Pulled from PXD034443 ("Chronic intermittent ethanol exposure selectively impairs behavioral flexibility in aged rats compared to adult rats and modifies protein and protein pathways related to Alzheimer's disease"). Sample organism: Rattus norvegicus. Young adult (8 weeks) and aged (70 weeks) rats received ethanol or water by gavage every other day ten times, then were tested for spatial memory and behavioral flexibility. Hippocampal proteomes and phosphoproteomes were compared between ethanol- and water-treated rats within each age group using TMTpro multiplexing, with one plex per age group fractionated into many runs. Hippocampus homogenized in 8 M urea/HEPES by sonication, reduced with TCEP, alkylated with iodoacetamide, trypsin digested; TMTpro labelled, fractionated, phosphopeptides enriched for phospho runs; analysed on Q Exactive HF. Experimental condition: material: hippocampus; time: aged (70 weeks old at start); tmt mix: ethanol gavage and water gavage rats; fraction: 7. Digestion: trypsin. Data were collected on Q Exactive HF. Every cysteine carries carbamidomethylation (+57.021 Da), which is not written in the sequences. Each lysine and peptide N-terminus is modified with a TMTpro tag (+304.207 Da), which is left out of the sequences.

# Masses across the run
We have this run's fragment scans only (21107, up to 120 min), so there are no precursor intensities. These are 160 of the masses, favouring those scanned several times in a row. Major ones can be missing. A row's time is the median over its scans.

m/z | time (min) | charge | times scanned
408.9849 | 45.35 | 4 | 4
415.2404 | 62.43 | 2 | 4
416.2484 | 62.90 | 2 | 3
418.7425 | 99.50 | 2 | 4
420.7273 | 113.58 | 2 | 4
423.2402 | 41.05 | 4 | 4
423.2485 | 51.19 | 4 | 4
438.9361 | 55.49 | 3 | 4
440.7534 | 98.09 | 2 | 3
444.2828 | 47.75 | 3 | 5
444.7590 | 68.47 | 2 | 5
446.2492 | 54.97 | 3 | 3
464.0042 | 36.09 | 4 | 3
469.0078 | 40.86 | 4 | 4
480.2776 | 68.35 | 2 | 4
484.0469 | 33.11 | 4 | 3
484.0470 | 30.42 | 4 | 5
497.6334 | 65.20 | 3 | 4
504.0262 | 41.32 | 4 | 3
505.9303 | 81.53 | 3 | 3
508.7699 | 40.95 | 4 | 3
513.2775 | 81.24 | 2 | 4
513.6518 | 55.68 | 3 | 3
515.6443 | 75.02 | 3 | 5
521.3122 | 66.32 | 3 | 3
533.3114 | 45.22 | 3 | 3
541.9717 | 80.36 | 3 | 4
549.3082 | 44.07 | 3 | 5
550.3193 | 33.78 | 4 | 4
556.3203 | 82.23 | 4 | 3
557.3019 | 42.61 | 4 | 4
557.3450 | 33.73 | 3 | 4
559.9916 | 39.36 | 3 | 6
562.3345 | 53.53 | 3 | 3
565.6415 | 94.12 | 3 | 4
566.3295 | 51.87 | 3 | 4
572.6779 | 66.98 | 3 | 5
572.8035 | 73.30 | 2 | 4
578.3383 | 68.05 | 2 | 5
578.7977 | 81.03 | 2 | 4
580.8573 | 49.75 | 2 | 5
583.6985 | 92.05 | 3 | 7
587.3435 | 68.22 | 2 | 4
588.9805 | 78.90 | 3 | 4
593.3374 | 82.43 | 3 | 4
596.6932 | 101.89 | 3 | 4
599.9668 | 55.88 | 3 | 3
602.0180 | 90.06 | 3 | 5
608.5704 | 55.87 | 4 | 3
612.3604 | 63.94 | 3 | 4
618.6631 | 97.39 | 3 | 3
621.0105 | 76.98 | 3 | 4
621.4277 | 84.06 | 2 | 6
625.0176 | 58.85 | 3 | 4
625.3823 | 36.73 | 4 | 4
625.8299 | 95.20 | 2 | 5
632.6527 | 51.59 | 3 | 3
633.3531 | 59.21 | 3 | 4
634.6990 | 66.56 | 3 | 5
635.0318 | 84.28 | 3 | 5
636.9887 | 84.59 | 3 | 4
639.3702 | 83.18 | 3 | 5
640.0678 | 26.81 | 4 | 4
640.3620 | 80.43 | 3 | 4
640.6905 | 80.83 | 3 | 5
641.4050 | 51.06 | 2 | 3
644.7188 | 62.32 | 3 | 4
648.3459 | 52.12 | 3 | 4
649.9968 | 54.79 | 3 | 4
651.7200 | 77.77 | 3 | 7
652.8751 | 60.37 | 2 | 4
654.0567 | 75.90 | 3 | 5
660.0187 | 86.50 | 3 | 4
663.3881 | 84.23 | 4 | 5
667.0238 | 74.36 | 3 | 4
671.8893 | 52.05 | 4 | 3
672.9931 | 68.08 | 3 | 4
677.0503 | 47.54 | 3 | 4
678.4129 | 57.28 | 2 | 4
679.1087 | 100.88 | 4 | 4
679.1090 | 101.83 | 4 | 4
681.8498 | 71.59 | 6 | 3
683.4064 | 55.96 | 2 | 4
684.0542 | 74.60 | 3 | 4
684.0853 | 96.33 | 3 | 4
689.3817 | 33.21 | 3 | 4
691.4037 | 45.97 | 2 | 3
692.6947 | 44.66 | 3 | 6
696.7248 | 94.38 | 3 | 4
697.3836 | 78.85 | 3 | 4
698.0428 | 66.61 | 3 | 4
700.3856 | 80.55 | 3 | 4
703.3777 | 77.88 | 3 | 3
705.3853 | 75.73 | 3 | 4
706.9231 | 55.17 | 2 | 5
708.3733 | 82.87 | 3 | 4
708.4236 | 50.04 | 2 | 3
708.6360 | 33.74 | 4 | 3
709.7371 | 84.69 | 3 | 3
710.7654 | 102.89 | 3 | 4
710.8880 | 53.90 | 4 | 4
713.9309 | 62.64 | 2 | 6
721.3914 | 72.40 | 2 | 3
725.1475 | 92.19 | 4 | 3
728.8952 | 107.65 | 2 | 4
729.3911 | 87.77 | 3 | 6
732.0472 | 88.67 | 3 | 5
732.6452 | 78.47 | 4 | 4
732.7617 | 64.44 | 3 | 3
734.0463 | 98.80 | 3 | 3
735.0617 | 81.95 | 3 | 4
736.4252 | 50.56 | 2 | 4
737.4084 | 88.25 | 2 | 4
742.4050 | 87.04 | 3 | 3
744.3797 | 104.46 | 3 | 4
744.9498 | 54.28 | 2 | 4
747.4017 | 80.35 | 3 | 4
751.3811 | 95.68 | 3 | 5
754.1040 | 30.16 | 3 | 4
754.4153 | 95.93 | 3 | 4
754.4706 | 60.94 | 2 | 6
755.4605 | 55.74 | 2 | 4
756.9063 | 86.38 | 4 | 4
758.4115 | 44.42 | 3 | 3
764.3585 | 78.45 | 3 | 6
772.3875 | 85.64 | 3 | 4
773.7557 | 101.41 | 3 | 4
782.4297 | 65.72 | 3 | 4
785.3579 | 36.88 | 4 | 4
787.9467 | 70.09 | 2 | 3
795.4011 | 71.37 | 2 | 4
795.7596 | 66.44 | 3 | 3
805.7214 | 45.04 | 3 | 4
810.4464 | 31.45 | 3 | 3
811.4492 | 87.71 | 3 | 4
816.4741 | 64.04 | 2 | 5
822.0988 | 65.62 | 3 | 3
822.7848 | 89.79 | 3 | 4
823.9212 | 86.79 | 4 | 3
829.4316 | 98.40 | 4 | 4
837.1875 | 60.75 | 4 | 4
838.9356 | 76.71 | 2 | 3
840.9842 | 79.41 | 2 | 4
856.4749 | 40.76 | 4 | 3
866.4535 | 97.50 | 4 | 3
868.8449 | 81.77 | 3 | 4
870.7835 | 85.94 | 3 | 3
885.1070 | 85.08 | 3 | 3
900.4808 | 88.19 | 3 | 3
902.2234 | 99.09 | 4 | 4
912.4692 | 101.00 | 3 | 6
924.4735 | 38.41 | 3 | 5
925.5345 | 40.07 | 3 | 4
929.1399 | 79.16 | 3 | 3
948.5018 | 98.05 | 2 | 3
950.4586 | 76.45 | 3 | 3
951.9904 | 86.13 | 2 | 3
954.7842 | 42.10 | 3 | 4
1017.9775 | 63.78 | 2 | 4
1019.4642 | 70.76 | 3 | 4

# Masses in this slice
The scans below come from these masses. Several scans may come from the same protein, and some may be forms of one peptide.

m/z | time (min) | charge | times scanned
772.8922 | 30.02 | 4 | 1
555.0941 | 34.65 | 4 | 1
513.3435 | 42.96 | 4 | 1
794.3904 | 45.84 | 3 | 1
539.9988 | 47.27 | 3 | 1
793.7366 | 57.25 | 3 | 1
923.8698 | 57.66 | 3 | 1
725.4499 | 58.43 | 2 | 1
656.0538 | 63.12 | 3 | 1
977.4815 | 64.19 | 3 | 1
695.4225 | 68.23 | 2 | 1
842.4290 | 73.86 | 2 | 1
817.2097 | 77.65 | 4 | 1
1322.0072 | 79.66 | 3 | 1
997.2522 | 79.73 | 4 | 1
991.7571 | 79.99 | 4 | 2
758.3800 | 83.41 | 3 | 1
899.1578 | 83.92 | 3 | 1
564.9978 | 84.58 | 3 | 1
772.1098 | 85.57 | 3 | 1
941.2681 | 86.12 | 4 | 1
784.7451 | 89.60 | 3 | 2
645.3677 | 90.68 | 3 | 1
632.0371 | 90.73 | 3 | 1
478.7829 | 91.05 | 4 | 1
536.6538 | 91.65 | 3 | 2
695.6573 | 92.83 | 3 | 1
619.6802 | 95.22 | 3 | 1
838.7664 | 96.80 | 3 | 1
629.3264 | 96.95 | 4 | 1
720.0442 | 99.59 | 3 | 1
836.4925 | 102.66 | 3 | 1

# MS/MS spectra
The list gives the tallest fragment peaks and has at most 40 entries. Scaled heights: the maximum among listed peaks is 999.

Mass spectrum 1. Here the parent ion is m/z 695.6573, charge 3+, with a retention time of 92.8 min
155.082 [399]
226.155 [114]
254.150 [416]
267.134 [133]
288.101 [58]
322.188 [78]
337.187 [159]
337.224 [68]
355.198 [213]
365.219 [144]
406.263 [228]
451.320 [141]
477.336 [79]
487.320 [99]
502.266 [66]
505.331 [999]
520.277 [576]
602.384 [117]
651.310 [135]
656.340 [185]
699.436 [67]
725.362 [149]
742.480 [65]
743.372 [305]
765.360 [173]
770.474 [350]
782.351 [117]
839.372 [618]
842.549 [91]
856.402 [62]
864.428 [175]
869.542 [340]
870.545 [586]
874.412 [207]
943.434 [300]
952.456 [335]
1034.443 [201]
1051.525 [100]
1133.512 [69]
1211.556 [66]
Interpretation: YGMSMCVLGMAEEFR
Reliability: 0.99
Fragment annotation: 322.188 (y2); 651.310 (y5); 656.340 (b3); 725.362 (b4-H2O); 743.372 (b4); 782.351 (y6); 839.372 (y7); 856.402 (b5-H2O); 874.412 (b5); 952.456 (y8); 1034.443 (b6); 1051.525 (y9); 1133.512 (b7); 1211.556 (y10)

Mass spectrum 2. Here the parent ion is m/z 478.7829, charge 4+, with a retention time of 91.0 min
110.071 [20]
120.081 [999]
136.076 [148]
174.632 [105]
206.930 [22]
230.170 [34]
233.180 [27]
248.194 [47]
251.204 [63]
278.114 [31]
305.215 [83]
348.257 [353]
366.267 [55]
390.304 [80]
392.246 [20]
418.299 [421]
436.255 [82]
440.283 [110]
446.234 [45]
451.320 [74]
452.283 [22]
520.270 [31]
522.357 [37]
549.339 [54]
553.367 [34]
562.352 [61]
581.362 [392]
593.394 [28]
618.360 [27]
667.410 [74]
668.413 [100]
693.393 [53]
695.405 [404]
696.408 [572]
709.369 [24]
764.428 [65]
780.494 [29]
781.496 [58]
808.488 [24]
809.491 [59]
Interpretation: SLGMAVEDLVAAK
Reliability: 0.90
Fragment annotation: 305.215 (intact tag); 392.246 (b1); 451.320 (y1); 522.357 (y2); 562.352 (b3); 593.394 (y3); 693.393 (b4); 764.428 (b5)

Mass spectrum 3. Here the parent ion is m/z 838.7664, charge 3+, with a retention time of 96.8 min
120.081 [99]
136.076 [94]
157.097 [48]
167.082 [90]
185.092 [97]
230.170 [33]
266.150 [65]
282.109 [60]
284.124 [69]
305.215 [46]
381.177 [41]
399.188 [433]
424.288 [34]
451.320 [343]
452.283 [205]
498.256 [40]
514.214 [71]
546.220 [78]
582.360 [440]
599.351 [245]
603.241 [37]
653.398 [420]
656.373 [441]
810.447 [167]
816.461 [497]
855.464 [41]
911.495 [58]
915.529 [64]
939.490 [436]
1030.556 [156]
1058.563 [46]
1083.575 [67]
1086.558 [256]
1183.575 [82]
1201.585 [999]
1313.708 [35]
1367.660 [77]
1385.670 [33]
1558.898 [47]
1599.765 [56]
Interpretation: FFGPGEFDPSVDVYAMK
Reliability: 0.99
Fragment annotation: 120.081 (imm F); 136.076 (imm Y); 157.097 (int(PS-CO)); 167.082 (int(PS-H2O)); 185.092 (int(PS)); 284.124 (int(PGE)); 305.215 (intact tag); 399.188 (int(DPSV)); 424.288 (a1); 451.320 (y1); 452.283 (b1); 498.256 (int(PSVDV)); 546.220 (int(PGEFD)); 582.360 (y2); 599.351 (b2); 653.398 (y3); 656.373 (b3); 810.447 (b5); 816.461 (y4); 911.495 (a6); 915.529 (y5); 939.490 (b6); 1030.556 (y6); 1058.563 (a7); 1086.558 (b7); 1183.575 (b8-H2O); 1201.585 (b8); 1313.708 (y9); 1367.660 (b10-H2O); 1385.670 (b10); 1599.765 (b12)

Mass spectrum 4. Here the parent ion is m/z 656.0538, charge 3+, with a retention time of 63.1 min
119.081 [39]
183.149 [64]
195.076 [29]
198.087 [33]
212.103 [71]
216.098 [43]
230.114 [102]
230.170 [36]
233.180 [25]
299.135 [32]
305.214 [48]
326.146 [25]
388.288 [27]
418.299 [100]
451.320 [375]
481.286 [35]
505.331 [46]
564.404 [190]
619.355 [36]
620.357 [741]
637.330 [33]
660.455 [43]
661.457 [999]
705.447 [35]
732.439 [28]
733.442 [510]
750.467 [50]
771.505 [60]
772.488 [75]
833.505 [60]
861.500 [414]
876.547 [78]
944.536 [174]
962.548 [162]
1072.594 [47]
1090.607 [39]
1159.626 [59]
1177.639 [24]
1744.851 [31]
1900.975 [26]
Interpretation: LSDLQTQSQPLK
Reliability: 0.99
Fragment annotation: 198.087 (int(QS-H2O)); 212.103 (int(QT-H2O)); 216.098 (int(QS)); 230.114 (int(QT)); 305.214 (intact tag); 418.299 (b1); 451.320 (y1); 505.331 (b2); 564.404 (y2); 620.357 (b3); 661.457 (y3); 705.447 (a4); 733.442 (b4); 771.505 (y4-H2O); 772.488 (y4-NH3); 833.505 (a5); 861.500 (b5); 876.547 (y5); 944.536 (b6-H2O); 962.548 (b6); 1072.594 (b7-H2O); 1090.607 (b7); 1159.626 (b8-H2O); 1177.639 (b8)

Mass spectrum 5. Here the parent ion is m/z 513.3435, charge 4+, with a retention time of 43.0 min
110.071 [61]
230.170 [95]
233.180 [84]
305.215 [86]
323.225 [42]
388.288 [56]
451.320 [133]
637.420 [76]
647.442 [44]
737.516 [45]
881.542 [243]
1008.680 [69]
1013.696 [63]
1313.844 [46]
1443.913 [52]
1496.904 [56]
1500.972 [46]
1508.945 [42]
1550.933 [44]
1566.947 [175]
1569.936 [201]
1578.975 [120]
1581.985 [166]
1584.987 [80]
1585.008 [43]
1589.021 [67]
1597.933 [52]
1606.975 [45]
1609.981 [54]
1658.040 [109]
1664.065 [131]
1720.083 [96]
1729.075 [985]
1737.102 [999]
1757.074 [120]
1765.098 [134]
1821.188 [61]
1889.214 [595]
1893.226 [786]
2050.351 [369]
Interpretation: KKPFSVK
Reliability: 0.90
Fragment annotation: 305.215 (intact tag); 451.320 (y1); 637.420 (y3); 737.516 (b1); 881.542 (y5); 1313.844 (y6); 1500.972 (b5); 2050.351 (prec)

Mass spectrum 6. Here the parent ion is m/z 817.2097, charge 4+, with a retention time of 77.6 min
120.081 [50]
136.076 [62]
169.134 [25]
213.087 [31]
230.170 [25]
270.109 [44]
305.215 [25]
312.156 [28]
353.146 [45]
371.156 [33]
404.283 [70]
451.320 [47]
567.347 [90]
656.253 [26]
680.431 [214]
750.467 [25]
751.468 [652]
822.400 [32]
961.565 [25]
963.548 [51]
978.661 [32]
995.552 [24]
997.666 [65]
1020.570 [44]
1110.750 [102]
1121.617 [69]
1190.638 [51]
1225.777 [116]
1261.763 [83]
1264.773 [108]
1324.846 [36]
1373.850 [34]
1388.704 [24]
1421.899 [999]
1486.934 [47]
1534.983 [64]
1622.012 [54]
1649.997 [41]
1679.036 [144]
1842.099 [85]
Interpretation: VYLAPDGTSSEYGSIPVDINKK
Reliability: 0.99
Fragment annotation: 136.076 (imm Y); 213.087 (int(PD)); 270.109 (int(PDG)); 305.215 (intact tag); 312.156 (int(PVD)); 371.156 (int(PDGT)); 404.283 (b1); 451.320 (y1); 567.347 (b2); 680.431 (b3); 751.468 (b4); 963.548 (b6); 997.666 (y3); 1020.570 (b7); 1110.750 (y4); 1121.617 (b8); 1190.638 (b9-H2O); 1225.777 (y5); 1324.846 (y6); 1421.899 (y7); 1534.983 (y8); 1622.012 (y9); 1679.036 (y10); 1842.099 (y11)

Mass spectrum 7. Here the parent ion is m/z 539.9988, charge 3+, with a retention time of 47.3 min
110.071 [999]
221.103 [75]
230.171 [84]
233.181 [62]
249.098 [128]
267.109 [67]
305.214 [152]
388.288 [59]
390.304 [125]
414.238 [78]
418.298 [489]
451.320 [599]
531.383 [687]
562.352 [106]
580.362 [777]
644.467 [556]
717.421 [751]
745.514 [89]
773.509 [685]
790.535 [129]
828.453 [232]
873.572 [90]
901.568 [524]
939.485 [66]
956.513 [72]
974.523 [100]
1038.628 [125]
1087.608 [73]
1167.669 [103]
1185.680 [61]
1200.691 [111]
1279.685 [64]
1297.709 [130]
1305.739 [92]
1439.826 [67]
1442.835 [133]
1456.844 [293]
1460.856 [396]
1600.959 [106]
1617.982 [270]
Interpretation: ILLEQHEK
Reliability: 0.99
Fragment annotation: 110.071 (imm H); 249.098 (int(HE-H2O)); 267.109 (int(HE)); 305.214 (intact tag); 390.304 (a1); 414.238 (y4-H2O++); 418.298 (b1); 451.320 (y1); 531.383 (b2); 562.352 (y2-H2O); 580.362 (y2); 644.467 (b3); 717.421 (y3); 745.514 (a4); 773.509 (b4); 828.453 (y4-NH3); 873.572 (a5); 901.568 (b5); 956.513 (y5-H2O); 974.523 (y5); 1038.628 (b6); 1087.608 (y6); 1167.669 (b7); 1200.691 (y7); 1617.982 (prec)

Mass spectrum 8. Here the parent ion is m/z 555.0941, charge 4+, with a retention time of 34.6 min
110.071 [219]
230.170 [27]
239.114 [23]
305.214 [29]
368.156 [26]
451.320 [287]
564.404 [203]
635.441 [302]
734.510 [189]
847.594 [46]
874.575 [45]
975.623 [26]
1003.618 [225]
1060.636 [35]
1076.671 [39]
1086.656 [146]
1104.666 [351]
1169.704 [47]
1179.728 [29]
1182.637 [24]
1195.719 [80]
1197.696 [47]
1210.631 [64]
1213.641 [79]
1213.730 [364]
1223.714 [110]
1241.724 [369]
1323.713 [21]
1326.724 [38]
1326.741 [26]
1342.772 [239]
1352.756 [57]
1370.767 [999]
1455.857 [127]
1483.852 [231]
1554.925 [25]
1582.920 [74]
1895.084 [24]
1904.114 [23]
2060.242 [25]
Interpretation: HKETHEIVAIK
Reliability: 0.99
Fragment annotation: 110.071 (imm H); 239.114 (int(TH)); 305.214 (intact tag); 368.156 (int(ETH)); 451.320 (y1); 564.404 (y2); 635.441 (y3); 734.510 (y4); 847.594 (y5); 874.575 (b2); 975.623 (a3); 1003.618 (b3); 1076.671 (a4); 1086.656 (b4-H2O); 1104.666 (b4); 1213.730 (a5); 1223.714 (b5-H2O); 1241.724 (b5); 1342.772 (a6); 1352.756 (b6-H2O); 1370.767 (b6); 1455.857 (a7); 1483.852 (b7); 1554.925 (a8); 1582.920 (b8)

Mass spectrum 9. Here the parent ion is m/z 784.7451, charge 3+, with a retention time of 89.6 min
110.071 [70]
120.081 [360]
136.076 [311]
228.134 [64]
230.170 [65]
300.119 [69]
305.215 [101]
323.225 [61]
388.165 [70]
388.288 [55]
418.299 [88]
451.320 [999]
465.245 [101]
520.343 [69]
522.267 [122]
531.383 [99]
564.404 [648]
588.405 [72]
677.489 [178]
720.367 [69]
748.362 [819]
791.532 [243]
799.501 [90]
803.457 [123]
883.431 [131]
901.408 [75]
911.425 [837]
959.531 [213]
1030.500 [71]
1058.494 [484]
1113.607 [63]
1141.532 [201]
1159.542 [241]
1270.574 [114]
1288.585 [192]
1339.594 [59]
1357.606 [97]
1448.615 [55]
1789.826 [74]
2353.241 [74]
Interpretation: CGPEYFTECLNLIK
Reliability: 0.99
Fragment annotation: 120.081 (imm F); 136.076 (imm Y); 228.134 (int(LN)); 305.215 (intact tag); 388.165 (int(CLN)); 451.320 (y1); 465.245 (b1); 522.267 (b2); 564.404 (y2); 677.489 (y3); 720.367 (a4); 748.362 (b4); 791.532 (y4); 883.431 (a5); 911.425 (b5); 1030.500 (a6); 1058.494 (b6); 1141.532 (b7-H2O); 1159.542 (b7); 1270.574 (b8-H2O); 1288.585 (b8); 1448.615 (b9)

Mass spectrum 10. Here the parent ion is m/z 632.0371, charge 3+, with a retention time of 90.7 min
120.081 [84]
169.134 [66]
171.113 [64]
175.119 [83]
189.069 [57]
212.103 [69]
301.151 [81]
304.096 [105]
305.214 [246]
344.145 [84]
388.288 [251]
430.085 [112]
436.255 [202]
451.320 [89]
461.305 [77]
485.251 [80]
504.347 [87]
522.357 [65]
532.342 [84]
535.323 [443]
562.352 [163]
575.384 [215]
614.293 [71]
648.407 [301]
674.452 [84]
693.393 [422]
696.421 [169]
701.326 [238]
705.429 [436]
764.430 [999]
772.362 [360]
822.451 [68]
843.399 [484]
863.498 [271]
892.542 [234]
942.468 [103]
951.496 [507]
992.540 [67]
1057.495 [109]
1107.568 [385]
Interpretation: no reliable match

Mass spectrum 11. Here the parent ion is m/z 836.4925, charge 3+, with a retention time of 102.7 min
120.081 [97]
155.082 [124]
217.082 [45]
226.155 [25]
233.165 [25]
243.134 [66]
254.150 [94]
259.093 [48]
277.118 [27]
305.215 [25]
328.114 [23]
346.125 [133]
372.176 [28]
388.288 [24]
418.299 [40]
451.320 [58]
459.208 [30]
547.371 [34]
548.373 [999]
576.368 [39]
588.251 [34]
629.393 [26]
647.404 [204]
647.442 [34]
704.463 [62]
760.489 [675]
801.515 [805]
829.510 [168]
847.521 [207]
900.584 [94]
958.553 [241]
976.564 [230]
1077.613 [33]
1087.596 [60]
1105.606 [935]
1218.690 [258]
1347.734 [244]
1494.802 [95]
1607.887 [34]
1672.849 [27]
Interpretation: LGTAISEEIEFIVPGVPK
Reliability: 0.99
Fragment annotation: 120.081 (imm F); 155.082 (int(PG)); 217.082 (int(SE)); 243.134 (int(EI)); 254.150 (int(VPG)); 259.093 (int(EE)); 277.118 (int(EF)); 305.215 (intact tag); 328.114 (int(SEE-H2O)); 346.125 (int(SEE)); 372.176 (int(EEI)); 418.299 (b1); 451.320 (y1); 459.208 (int(ISEE)); 548.373 (y2); 576.368 (b3); 629.393 (b4-H2O); 647.404 (b4); 647.442 (y3); 704.463 (y4); 760.489 (b5); 801.515 (y5); 829.510 (b6-H2O); 847.521 (b6); 900.584 (y6); 958.553 (b7-H2O); 976.564 (b7); 1077.613 (a8); 1087.596 (b8-H2O); 1105.606 (b8); 1218.690 (b9); 1347.734 (b10); 1494.802 (b11); 1607.887 (b12)

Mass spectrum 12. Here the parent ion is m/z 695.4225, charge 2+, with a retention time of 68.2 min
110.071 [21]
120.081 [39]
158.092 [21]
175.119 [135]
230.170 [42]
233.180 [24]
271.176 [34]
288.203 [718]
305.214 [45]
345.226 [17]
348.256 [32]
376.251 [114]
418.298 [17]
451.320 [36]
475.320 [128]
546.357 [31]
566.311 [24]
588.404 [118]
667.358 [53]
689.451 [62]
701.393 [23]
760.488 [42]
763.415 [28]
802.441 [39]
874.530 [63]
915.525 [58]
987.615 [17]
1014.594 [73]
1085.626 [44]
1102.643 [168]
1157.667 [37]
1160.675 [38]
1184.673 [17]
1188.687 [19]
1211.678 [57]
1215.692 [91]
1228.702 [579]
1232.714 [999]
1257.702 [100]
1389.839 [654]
Interpretation: AVITANLDIR
Reliability: 0.99
Fragment annotation: 158.092 (y1-NH3); 175.119 (y1); 271.176 (y2-NH3); 288.203 (y2); 305.214 (intact tag); 348.256 (a1); 376.251 (b1); 475.320 (b2); 588.404 (b3); 689.451 (b4); 701.393 (y6); 760.488 (b5); 802.441 (y7); 874.530 (b6); 915.525 (y8); 987.615 (b7); 1014.594 (y9); 1102.643 (b8); 1389.839 (prec)

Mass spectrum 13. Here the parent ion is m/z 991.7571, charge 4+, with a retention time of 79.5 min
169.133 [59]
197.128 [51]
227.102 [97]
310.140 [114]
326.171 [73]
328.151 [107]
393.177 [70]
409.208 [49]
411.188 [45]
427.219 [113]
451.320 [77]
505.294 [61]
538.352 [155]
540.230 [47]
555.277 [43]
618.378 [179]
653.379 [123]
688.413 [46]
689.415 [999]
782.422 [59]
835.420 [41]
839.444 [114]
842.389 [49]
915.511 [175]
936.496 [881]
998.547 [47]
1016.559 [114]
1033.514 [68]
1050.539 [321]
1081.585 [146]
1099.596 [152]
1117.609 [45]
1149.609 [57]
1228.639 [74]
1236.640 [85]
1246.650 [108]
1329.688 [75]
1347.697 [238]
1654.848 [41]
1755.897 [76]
Interpretation: AELAPETTETPVETPETVQATDLSVNPGEDSK
Reliability: 0.99
Fragment annotation: 169.133 (int(PV-CO)); 197.128 (int(PV)); 227.102 (int(PE)); 310.140 (int(PET-H2O)); 326.171 (int(PVE)); 328.151 (int(PET)); 427.219 (int(ETPV)); 451.320 (y1); 505.294 (b2); 538.352 (y2); 555.277 (int(PETVQ)); 618.378 (b3); 653.379 (y3); 689.415 (b4); 782.422 (y4); 839.444 (y5); 915.511 (b6); 936.496 (y6); 998.547 (b7-H2O); 1016.559 (b7); 1033.514 (y7-NH3); 1050.539 (y7); 1099.596 (b8-H2O); 1117.609 (b8); 1149.609 (y8); 1228.639 (b9-H2O); 1236.640 (y9); 1246.650 (b9); 1329.688 (b10-H2O); 1347.697 (b10); 1654.848 (b13-H2O); 1755.897 (b14-H2O)

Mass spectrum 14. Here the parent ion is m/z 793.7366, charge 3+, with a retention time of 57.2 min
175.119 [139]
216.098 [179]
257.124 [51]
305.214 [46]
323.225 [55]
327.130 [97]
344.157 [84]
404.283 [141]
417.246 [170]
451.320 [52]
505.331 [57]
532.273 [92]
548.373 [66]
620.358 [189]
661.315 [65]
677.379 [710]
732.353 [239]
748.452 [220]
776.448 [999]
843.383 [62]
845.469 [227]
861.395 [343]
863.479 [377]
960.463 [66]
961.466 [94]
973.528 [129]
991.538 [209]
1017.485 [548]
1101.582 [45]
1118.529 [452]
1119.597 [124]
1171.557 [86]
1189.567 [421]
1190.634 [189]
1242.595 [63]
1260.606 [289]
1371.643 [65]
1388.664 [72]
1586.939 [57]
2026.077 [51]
Interpretation: VTDGVSQQAATGVEAEDLER
Reliability: 0.99
Fragment annotation: 175.119 (y1); 216.098 (int(SQ)); 257.124 (int(QQ)); 305.214 (intact tag); 344.157 (int(SQQ)); 404.283 (b1); 417.246 (y3); 505.331 (b2); 532.273 (y4); 620.358 (b3); 661.315 (y5); 677.379 (b4); 732.353 (y6); 748.452 (a5); 776.448 (b5); 843.383 (y7-H2O); 845.469 (b6-H2O); 861.395 (y7); 863.479 (b6); 960.463 (y8); 973.528 (b7-H2O); 991.538 (b7); 1017.485 (y9); 1101.582 (b8-H2O); 1118.529 (y10); 1119.597 (b8); 1171.557 (y11-H2O); 1189.567 (y11); 1190.634 (b9); 1242.595 (y12-H2O); 1260.606 (y12); 1371.643 (y13-NH3); 1388.664 (y13)

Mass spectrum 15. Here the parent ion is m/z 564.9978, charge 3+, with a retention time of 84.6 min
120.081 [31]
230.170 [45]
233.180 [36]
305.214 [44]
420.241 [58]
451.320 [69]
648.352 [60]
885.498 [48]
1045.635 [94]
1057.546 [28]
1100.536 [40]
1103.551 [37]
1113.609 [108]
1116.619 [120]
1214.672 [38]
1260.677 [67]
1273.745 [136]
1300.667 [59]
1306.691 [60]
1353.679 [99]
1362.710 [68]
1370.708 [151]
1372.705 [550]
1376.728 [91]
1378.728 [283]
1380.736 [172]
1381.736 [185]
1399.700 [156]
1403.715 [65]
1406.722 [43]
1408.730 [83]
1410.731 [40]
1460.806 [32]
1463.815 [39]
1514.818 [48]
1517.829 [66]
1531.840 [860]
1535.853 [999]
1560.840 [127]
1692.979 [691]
Interpretation: unknown

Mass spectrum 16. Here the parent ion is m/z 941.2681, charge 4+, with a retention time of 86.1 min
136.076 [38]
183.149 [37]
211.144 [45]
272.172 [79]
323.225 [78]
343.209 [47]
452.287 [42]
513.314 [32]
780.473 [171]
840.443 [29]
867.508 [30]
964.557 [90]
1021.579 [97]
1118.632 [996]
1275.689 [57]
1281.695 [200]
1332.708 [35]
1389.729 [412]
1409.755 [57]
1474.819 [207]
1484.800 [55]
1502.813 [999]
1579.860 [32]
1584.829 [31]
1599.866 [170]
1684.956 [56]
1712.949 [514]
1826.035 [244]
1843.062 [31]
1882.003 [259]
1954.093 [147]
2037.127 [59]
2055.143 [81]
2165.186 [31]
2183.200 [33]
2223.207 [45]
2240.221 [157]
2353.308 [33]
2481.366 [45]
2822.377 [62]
Interpretation: ARPELTSSEGGLPLLQTQGLQYPGPSPGLAVAPR
Reliability: 0.99
Fragment annotation: 136.076 (imm Y); 183.149 (int(LP-CO)); 211.144 (int(LP)); 272.172 (y2); 343.209 (y3); 452.287 (int(PLLQ)); 513.314 (y5); 780.473 (y8); 867.508 (y9); 964.557 (y10); 1021.579 (y11); 1118.632 (y12); 1275.689 (b9); 1281.695 (y13); 1332.708 (b10); 1389.729 (b11); 1409.755 (y14); 1474.819 (a12); 1484.800 (b12-H2O); 1502.813 (b12); 1579.860 (y16); 1599.866 (b13); 1684.956 (a14); 1712.949 (b14); 1826.035 (b15); 1954.093 (b16); 2037.127 (b17-H2O); 2055.143 (b17); 2165.186 (b18-H2O); 2183.200 (b18); 2223.207 (b19-NH3); 2240.221 (b19); 2353.308 (b20); 2481.366 (b21)

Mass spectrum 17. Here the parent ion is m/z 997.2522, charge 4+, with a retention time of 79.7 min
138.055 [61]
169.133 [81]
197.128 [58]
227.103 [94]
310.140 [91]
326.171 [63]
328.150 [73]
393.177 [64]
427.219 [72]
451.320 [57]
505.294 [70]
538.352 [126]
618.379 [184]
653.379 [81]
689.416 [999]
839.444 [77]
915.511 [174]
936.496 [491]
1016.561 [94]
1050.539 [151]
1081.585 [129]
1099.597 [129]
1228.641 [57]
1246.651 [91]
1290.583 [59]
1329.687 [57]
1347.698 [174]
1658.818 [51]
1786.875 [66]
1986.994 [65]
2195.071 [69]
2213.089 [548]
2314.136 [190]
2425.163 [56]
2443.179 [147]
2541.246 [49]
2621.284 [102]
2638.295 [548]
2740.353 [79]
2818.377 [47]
Against scan 13, the neutral mass is about 21.98 Da heavier. Recurring here: that scan's b9, b10, y1, y2, y3, y5, y6 and y7.
Interpretation: AELAPETTETPVETPETVQATDLSVNPGEDSK with a sodium ion in place of a proton (+21.982 Da); the site is not settled
Reliability: 0.90
Fragment annotation: 169.133 (int(PV-CO)); 197.128 (int(PV)); 227.103 (int(PE)); 310.140 (int(PET-H2O)); 326.171 (int(PVE)); 328.150 (int(PET)); 427.219 (int(ETPV)); 451.320 (y1); 505.294 (b2); 538.352 (y2); 618.379 (b3); 653.379 (y3); 689.416 (b4); 839.444 (y5); 915.511 (b6); 936.496 (y6); 1016.561 (b7); 1050.539 (y7); 1099.597 (b8-H2O); 1228.641 (b9-H2O); 1246.651 (b9); 1329.687 (b10-H2O); 1347.698 (b10); 1658.818 (y13); 1786.875 (y14); 1986.994 (y16); 2195.071 (y18-H2O); 2213.089 (y18); 2314.136 (y19); 2425.163 (y20-H2O); 2443.179 (y20); 2621.284 (y22-H2O); 2740.353 (y23)

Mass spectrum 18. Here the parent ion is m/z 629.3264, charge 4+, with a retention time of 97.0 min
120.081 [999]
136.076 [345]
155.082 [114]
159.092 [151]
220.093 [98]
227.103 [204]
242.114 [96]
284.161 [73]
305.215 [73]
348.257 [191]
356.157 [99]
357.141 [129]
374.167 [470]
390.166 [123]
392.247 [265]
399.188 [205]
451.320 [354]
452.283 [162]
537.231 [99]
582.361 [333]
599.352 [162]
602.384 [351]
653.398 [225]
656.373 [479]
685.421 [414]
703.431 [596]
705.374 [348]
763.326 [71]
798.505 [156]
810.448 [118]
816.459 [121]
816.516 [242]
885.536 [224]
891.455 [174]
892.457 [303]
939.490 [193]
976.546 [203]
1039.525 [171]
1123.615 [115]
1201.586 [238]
The same neutral mass as scan 3, in a different charge state and at about the same time. Recurring here: scan 3's b3, b5, b6, b8, y1, y2, y3 and y4.
Interpretation: FFGPGEFDPSVDVYAMK
Reliability: 0.99
Fragment annotation: 120.081 (imm F); 136.076 (imm Y); 284.161 (int(PSV)); 305.215 (intact tag); 399.188 (int(DPSV)); 451.320 (y1); 452.283 (b1); 582.361 (y2); 599.352 (b2); 653.398 (y3); 656.373 (b3); 810.448 (b5); 816.459 (y4); 939.490 (b6); 1201.586 (b8)

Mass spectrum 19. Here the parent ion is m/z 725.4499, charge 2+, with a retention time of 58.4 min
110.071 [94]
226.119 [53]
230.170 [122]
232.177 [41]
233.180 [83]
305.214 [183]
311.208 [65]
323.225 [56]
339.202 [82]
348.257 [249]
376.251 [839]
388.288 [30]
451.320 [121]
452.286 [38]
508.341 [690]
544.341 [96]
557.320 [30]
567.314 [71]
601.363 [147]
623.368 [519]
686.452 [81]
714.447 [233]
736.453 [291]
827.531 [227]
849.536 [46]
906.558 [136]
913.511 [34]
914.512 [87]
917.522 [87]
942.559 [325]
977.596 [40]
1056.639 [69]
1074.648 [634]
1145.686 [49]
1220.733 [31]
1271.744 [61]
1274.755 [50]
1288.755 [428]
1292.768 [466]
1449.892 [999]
Interpretation: APAGILN[+0.9840]GK
Reliability: 0.99
Fragment annotation: 226.119 (int(PAG)); 305.214 (intact tag); 339.202 (int(PAGI)); 348.257 (a1); 376.251 (b1); 451.320 (y1); 452.286 (int(PAGIL)); 508.341 (y2); 544.341 (b3); 567.314 (int(PAGILN[+0.9840])); 601.363 (b4); 623.368 (y3); 686.452 (a5); 714.447 (b5); 736.453 (y4); 827.531 (b6); 849.536 (y5); 906.558 (y6); 942.559 (b7); 977.596 (y7); 1074.648 (y8); 1449.892 (prec)

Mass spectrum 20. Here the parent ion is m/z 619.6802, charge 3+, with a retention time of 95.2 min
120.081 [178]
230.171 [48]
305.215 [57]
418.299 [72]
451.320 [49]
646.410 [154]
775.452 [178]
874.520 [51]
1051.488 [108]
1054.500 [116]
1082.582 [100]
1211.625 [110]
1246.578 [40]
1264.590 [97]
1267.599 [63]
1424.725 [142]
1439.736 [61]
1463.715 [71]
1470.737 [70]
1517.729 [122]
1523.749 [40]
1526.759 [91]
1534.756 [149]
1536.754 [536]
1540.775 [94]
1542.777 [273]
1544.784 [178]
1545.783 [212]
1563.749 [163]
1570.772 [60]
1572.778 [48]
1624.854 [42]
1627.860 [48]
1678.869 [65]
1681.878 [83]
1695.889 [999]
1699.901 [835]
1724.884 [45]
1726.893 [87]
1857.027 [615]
Interpretation: LLDEVFFSEK with a sodium ion in place of a proton (+21.982 Da); the site is not settled
Reliability: 0.40
Fragment annotation: 120.081 (imm F); 305.215 (intact tag); 418.299 (b1); 451.320 (y1); 646.410 (b3); 775.452 (b4); 874.520 (b5); 1082.582 (y6); 1211.625 (y7); 1439.736 (y9); 1857.027 (prec)

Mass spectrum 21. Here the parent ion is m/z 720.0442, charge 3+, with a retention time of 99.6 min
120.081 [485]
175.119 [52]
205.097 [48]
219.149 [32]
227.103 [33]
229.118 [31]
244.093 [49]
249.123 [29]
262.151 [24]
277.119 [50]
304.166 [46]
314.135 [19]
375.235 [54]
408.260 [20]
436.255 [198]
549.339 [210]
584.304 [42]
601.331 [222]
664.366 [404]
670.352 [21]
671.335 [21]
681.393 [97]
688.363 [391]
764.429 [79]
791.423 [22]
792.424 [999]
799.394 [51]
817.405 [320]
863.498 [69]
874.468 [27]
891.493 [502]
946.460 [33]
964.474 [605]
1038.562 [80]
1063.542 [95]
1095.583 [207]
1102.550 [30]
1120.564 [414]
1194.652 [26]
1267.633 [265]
Interpretation: MIDQVFGVFESPELSR
Reliability: 0.99
Fragment annotation: 120.081 (imm F); 175.119 (y1); 205.097 (int(FG)); 227.103 (int(PE)); 229.118 (int(ID)); 244.093 (int(DQ)); 249.123 (int(FE-CO)); 262.151 (y2); 277.119 (int(FE)); 304.166 (int(VFG)); 314.135 (int(ESP)); 375.235 (y3); 408.260 (a1); 436.255 (b1); 549.339 (b2); 584.304 (y5-NH3); 601.331 (y5); 664.366 (b3); 670.352 (y6-H2O); 671.335 (y6-NH3); 688.363 (y6); 764.429 (a4); 792.424 (b4); 799.394 (y7-H2O); 817.405 (y7); 863.498 (a5); 874.468 (b5-NH3); 891.493 (b5); 946.460 (y8-H2O); 964.474 (y8); 1038.562 (b6); 1063.542 (y9); 1095.583 (b7); 1102.550 (y10-H2O); 1120.564 (y10); 1194.652 (b8); 1267.633 (y11)

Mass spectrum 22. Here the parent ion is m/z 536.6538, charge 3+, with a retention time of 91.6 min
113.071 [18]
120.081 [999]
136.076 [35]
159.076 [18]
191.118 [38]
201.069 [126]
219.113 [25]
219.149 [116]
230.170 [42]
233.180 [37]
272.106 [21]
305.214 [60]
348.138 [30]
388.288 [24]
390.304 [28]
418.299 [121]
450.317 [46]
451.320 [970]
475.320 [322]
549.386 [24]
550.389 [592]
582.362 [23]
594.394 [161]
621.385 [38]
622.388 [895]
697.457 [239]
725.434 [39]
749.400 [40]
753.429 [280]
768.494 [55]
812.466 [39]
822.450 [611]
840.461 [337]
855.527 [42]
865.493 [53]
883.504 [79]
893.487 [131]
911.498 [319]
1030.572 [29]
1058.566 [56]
Interpretation: LGFMSAFVK
Reliability: 0.99
Fragment annotation: 120.081 (imm F); 159.076 (int(SA)); 191.118 (int(AF-CO)); 219.113 (int(AF)); 305.214 (intact tag); 390.304 (a1); 418.299 (b1); 451.320 (y1); 475.320 (b2); 550.389 (y2); 594.394 (a3); 622.388 (b3); 697.457 (y3); 725.434 (a4); 753.429 (b4); 768.494 (y4); 812.466 (a5); 822.450 (b5-H2O); 840.461 (b5); 855.527 (y5); 883.504 (a6); 893.487 (b6-H2O); 911.498 (b6); 1030.572 (a7); 1058.566 (b7)

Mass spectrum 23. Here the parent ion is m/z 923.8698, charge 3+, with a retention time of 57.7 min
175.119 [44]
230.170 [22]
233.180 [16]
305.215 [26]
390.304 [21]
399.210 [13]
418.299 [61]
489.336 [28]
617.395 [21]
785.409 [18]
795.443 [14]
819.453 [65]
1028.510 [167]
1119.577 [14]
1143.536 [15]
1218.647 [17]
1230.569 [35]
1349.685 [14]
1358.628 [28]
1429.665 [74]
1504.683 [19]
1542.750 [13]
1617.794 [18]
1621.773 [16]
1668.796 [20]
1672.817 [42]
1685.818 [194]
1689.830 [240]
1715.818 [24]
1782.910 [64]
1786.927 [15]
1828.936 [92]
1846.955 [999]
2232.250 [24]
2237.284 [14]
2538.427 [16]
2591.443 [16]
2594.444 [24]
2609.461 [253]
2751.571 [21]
Interpretation: IDKVNEIVETNRPDSK
Reliability: 0.60
Fragment annotation: 305.215 (intact tag); 390.304 (a1); 418.299 (b1); 1786.927 (y13-H2O); 2232.250 (b14); 2237.284 (y14)

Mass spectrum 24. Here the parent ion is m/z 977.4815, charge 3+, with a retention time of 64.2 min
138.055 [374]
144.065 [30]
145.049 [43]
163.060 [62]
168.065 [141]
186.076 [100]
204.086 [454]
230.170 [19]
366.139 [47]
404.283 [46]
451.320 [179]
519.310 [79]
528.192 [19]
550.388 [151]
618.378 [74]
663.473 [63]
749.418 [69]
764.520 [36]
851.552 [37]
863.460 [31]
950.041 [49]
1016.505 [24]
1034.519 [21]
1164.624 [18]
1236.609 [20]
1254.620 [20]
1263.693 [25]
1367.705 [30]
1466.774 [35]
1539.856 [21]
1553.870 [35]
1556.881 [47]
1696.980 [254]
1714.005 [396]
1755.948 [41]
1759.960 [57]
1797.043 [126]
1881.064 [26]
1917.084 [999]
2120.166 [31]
Interpretation: VDVMN[+1216.4229]STLVK
Reliability: 0.90
Fragment annotation: 138.055 (ox HexNAc fragment); 144.065 (ox HexNAc fragment); 168.065 (ox HexNAc-2H2O); 186.076 (ox HexNAc-H2O); 204.086 (ox HexNAc); 366.139 (ox HexHexNAc); 404.283 (b1); 451.320 (y1); 519.310 (b2); 528.192 (ox Hex2HexNAc); 550.388 (y2); 618.378 (b3); 663.473 (y3); 749.418 (b4); 764.520 (y4); 851.552 (y5); 863.460 (b5); 1034.519 (b7-NH3); 1164.624 (b8); 1263.693 (b9); 1714.005 (Y0); 1917.084 (Y1); 2120.166 (Y2)

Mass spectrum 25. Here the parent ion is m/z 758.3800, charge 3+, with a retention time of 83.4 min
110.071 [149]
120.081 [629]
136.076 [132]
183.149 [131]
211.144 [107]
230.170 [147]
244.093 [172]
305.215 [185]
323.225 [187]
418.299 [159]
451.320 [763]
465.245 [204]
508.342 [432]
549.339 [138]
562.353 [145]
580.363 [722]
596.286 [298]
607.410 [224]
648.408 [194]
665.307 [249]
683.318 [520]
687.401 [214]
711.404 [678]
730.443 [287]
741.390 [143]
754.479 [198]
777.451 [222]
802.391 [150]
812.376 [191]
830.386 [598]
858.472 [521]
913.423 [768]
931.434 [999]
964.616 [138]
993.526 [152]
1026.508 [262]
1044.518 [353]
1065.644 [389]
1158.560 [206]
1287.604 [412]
Interpretation: CMSFTLNEQFMEK
Reliability: 0.99
Fragment annotation: 120.081 (imm F); 244.093 (int(NE)); 305.215 (intact tag); 451.320 (y1); 465.245 (b1); 562.353 (y2-H2O); 580.363 (y2); 596.286 (b2); 665.307 (b3-H2O); 683.318 (b3); 711.404 (y3); 802.391 (a4); 812.376 (b4-H2O); 830.386 (b4); 858.472 (y4); 913.423 (b5-H2O); 931.434 (b5); 1026.508 (b6-H2O); 1044.518 (b6); 1158.560 (b7); 1287.604 (b8)

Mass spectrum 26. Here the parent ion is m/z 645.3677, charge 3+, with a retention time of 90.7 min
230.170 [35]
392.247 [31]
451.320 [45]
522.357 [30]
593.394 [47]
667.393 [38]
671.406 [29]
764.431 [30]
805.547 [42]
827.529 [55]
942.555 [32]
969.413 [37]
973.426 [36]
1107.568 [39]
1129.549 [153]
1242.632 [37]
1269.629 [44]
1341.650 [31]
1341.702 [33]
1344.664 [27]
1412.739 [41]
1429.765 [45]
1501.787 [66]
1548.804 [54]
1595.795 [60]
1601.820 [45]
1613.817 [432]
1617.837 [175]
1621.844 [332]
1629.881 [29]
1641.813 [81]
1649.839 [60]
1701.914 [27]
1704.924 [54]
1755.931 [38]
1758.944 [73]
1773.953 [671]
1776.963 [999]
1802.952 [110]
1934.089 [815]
Interpretation: SLGMAVEDLVAAK + a sodium ion in place of a proton (+21.982 Da) (site open)
Reliability: 0.40
Fragment annotation: 392.247 (b1); 451.320 (y1); 522.357 (y2); 593.394 (y3); 764.431 (b5); 805.547 (y5); 942.555 (y6); 1129.549 (b8); 1242.632 (b9); 1341.702 (b10); 1412.739 (b11); 1429.765 (y11); 1934.089 (prec)

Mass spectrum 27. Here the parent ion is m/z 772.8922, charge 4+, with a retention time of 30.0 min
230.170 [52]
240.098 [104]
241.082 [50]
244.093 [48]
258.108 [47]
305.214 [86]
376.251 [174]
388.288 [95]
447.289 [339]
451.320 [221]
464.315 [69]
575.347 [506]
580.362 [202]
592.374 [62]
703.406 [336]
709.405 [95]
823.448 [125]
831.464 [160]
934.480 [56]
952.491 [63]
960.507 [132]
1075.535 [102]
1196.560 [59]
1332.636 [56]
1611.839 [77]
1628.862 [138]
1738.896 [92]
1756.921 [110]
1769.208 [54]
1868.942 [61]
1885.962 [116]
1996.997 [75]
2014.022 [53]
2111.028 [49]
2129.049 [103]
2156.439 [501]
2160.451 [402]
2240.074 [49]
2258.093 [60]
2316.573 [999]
Interpretation: AAQQQEDQEQKDEENEEK
Reliability: 0.99
Fragment annotation: 240.098 (int(QE-H2O)); 244.093 (int(DQ)); 258.108 (int(QE)); 305.214 (intact tag); 376.251 (b1); 447.289 (b2); 451.320 (y1); 575.347 (b3); 580.362 (y2); 703.406 (b4); 709.405 (y3); 823.448 (y4); 831.464 (b5); 934.480 (y5-H2O); 952.491 (y5); 960.507 (b6); 1075.535 (b7); 1196.560 (y7); 1332.636 (b9); 1611.839 (y8-NH3); 1628.862 (y8); 1738.896 (y9-H2O); 1756.921 (y9); 1868.942 (y10-NH3); 1885.962 (y10); 1996.997 (y11-NH3); 2014.022 (y11); 2111.028 (y12-H2O); 2129.049 (y12); 2240.074 (y13-H2O); 2258.093 (y13)

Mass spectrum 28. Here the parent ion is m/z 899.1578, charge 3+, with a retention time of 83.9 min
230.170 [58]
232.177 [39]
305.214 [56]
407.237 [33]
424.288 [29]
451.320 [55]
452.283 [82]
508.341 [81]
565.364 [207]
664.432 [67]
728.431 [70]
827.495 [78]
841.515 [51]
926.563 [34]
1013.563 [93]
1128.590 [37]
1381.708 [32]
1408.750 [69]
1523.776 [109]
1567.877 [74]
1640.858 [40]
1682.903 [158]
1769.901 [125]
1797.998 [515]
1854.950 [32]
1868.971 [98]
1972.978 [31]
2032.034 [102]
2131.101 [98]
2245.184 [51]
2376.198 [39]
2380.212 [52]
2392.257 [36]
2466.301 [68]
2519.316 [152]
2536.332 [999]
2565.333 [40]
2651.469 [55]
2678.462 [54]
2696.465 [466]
Interpretation: FLYLGDDRNIEEVYVGGK
Reliability: 0.99
Fragment annotation: 305.214 (intact tag); 424.288 (a1); 451.320 (y1); 452.283 (b1); 508.341 (y2); 565.364 (b2); 664.432 (y4); 728.431 (b3); 827.495 (y5); 841.515 (b4); 926.563 (y6); 1013.563 (b6); 1128.590 (b7); 1381.708 (b9-NH3); 1567.877 (y11); 1640.858 (b11); 1682.903 (y12); 1769.901 (b12); 1854.950 (y14); 1868.971 (b13); 2032.034 (b14); 2131.101 (b15)

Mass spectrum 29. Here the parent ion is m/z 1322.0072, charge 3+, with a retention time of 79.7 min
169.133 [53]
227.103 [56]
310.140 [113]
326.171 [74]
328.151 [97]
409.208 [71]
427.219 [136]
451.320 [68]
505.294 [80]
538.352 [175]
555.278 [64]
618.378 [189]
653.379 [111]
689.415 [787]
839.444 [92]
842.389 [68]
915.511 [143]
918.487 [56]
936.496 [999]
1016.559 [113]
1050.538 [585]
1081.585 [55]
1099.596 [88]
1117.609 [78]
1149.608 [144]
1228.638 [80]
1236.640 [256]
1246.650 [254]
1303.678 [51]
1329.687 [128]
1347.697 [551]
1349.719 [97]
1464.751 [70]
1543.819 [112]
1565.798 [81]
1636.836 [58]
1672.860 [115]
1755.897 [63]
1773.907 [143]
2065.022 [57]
The same neutral mass as scan 13, at another charge and at about the same time. Recurring here: that scan's y1, y2, y3, y5, y6, y7, y8 and y9.
Interpretation: AELAPETTETPVETPETVQATDLSVNPGEDSK
Reliability: 0.99
Fragment annotation: 227.103 (int(PE)); 310.140 (int(PET-H2O)); 326.171 (int(PVE)); 328.151 (int(PET)); 427.219 (int(ETPV)); 451.320 (y1); 505.294 (b2); 538.352 (y2); 555.278 (int(PETVQ)); 618.378 (b3); 653.379 (y3); 689.415 (b4); 839.444 (y5); 915.511 (b6); 918.487 (y6-H2O); 936.496 (y6); 1016.559 (b7); 1050.538 (y7); 1099.596 (b8-H2O); 1117.609 (b8); 1149.608 (y8); 1228.638 (b9-H2O); 1236.640 (y9); 1246.650 (b9); 1329.687 (b10-H2O); 1347.697 (b10); 1349.719 (y10); 1464.751 (y11); 1543.819 (b12); 1565.798 (y12); 1636.836 (y13); 1672.860 (b13); 1755.897 (b14-H2O); 1773.907 (b14)

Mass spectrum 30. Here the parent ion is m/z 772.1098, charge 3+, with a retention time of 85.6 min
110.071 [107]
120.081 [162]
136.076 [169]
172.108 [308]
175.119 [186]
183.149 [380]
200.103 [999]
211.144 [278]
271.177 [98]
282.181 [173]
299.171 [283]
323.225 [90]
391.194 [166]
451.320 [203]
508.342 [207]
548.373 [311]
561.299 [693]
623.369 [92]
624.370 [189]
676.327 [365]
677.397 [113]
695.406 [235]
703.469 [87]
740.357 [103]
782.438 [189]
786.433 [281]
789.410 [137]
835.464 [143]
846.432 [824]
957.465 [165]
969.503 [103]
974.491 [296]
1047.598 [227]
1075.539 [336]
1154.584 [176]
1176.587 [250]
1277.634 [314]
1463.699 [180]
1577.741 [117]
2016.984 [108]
Interpretation: ITLATGEGLYQSIDPK
Reliability: 0.90
Fragment annotation: 136.076 (imm Y); 451.320 (y1); 548.373 (y2); 703.469 (b4); 1047.598 (b8)

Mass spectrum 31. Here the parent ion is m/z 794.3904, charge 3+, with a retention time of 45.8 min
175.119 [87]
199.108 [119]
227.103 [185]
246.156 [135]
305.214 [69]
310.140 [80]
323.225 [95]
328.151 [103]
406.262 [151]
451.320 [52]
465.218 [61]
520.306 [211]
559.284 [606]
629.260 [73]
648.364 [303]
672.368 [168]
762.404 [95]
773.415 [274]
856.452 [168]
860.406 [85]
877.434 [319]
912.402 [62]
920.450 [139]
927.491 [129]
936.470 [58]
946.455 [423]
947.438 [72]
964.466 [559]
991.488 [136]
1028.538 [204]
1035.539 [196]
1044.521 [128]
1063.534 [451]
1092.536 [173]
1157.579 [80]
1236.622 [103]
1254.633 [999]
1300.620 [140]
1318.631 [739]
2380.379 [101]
Interpretation: TNQNDSVPETAM[+15.9949]TLPSEAR
Reliability: 0.99
Fragment annotation: 175.119 (y1); 199.108 (int(PE-CO)); 227.103 (int(PE)); 246.156 (y2); 305.214 (intact tag); 310.140 (int(PET-H2O)); 328.151 (int(PET)); 406.262 (b1); 520.306 (b2); 559.284 (y5); 648.364 (b3); 672.368 (y6); 762.404 (b4); 773.415 (y7); 856.452 (y8-CH4SO); 860.406 (b5-NH3); 877.434 (b5); 920.450 (y8); 927.491 (y9-CH4SO); 936.470 (a6); 946.455 (b6-H2O); 947.438 (b6-NH3); 964.466 (b6); 991.488 (y9); 1028.538 (y10-CH4SO); 1035.539 (a7); 1063.534 (b7); 1092.536 (y10); 1157.579 (y11-CH4SO); 1254.633 (y12-CH4SO); 1300.620 (y12-H2O); 1318.631 (y12)

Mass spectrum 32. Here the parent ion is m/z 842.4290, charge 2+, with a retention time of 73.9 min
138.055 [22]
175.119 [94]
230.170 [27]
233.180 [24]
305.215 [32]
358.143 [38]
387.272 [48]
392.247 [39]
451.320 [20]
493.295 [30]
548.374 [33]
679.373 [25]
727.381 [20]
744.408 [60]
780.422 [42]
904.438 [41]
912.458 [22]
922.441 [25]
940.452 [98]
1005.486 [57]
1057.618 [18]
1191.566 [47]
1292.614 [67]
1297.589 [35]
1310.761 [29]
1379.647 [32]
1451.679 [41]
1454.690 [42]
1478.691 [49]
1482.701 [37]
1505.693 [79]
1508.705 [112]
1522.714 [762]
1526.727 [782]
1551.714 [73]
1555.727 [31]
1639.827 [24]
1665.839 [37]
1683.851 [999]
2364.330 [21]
Interpretation: STWTCPMEVLR
Reliability: 0.99
Fragment annotation: 175.119 (y1); 305.215 (intact tag); 387.272 (y3); 392.247 (b1); 493.295 (b2); 679.373 (b3); 727.381 (y6-NH3); 744.408 (y6); 780.422 (b4); 904.438 (y7); 912.458 (a5); 922.441 (b5-H2O); 940.452 (b5); 1005.486 (y8); 1191.566 (y9); 1292.614 (y10); 1297.589 (b8); 1683.851 (prec)

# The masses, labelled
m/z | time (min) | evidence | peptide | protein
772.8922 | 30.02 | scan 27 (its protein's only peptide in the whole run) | AAQQQEDQEQKDEENEEK | Igbp1 (rests on one peptide)
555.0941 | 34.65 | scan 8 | HKETHEIVAIK | Cdkl5
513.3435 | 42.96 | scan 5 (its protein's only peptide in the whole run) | KKPFSVK | Gnl1 (rests on one peptide)
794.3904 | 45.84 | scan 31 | TNQNDSVPETAM[+15.9949]TLPSEAR | Lrrc40
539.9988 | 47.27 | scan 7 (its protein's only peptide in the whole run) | ILLEQHEK | Cc2d1b (rests on one peptide)
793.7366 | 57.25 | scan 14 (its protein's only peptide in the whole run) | VTDGVSQQAATGVEAEDLER | Exoc3l4 (rests on one peptide)
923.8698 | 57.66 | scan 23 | IDKVNEIVETNRPDSK (uncertain) | Psmd6, if the peptide is right
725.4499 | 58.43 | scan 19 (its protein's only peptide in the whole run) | APAGILN[+0.9840]GK | Mthfd1 (rests on one peptide)
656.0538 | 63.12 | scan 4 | LSDLQTQSQPLK | Cdkl5
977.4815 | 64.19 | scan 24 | VDVMN[+1216.4229]STLVK | Chl1
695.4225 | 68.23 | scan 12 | AVITANLDIR | Chl1
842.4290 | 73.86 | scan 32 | STWTCPMEVLR | Gda
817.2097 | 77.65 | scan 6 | VYLAPDGTSSEYGSIPVDINKK | Plxnb2
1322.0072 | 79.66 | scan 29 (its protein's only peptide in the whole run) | AELAPETTETPVETPETVQATDLSVNPGEDSK | Prrt2 (rests on one peptide)
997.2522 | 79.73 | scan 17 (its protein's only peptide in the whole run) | AELAPETTETPVETPETVQATDLSVNPGEDSK and a sodium ion in place of a proton (+21.982 Da), position not fixed by the fragments | Prrt2 (rests on one peptide)
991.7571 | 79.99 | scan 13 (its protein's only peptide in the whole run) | AELAPETTETPVETPETVQATDLSVNPGEDSK | Prrt2 (rests on one peptide)
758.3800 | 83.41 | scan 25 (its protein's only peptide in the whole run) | CMSFTLNEQFMEK | Cldnd1 (rests on one peptide)
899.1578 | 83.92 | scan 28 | FLYLGDDRNIEEVYVGGK | Gda
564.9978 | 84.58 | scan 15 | unlabelled | -
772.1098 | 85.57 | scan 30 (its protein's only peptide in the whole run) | ITLATGEGLYQSIDPK | Rfesd (rests on one peptide)
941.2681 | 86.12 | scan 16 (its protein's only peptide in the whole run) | ARPELTSSEGGLPLLQTQGLQYPGPSPGLAVAPR | Ssh2 (rests on one peptide)
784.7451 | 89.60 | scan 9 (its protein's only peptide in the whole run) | CGPEYFTECLNLIK | Elp1 (rests on one peptide)
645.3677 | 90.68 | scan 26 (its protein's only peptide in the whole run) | SLGMAVEDLVAAK plus a sodium ion in place of a proton (+21.982 Da), site not determined (only a guess) | Crym, if the peptide is right (rests on one peptide)
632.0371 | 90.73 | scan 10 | unlabelled | -
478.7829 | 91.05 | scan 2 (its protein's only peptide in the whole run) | SLGMAVEDLVAAK | Crym (rests on one peptide)
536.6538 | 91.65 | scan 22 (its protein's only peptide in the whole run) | LGFMSAFVK | Dlst (rests on one peptide)
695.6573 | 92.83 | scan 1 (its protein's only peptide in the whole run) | YGMSMCVLGMAEEFR | Hsdl2 (rests on one peptide)
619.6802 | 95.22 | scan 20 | LLDEVFFSEK, carrying a sodium ion in place of a proton (+21.982 Da) at an undetermined site (only a guess) | Psma4, if the peptide is right
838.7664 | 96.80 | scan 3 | FFGPGEFDPSVDVYAMK | Pip4k2b
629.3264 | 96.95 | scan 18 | FFGPGEFDPSVDVYAMK | Pip4k2b
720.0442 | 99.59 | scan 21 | MIDQVFGVFESPELSR | Cep170b
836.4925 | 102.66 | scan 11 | LGTAISEEIEFIVPGVPK | Chl1

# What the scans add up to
- Scans 4 and 8: 2 peptides of Cyclin-dependent kinase-like 5 (Cdkl5, A0ABK0LP10). These scans cover residues 32-42 and 867-878 of its 1001 residues.
- Scans 11, 12 and 24: 3 peptides of Neural cell adhesion molecule L1-like protein (Chl1, A0A8I5Y8T8). These scans cover residues 115-132, 503-512 and 818-827 of its 1209 residues.
- Scans 28 and 32: 2 peptides of Guanine deaminase (Gda, Q9WTT6). These scans cover residues 20-30 and 428-445 of its 454 residues.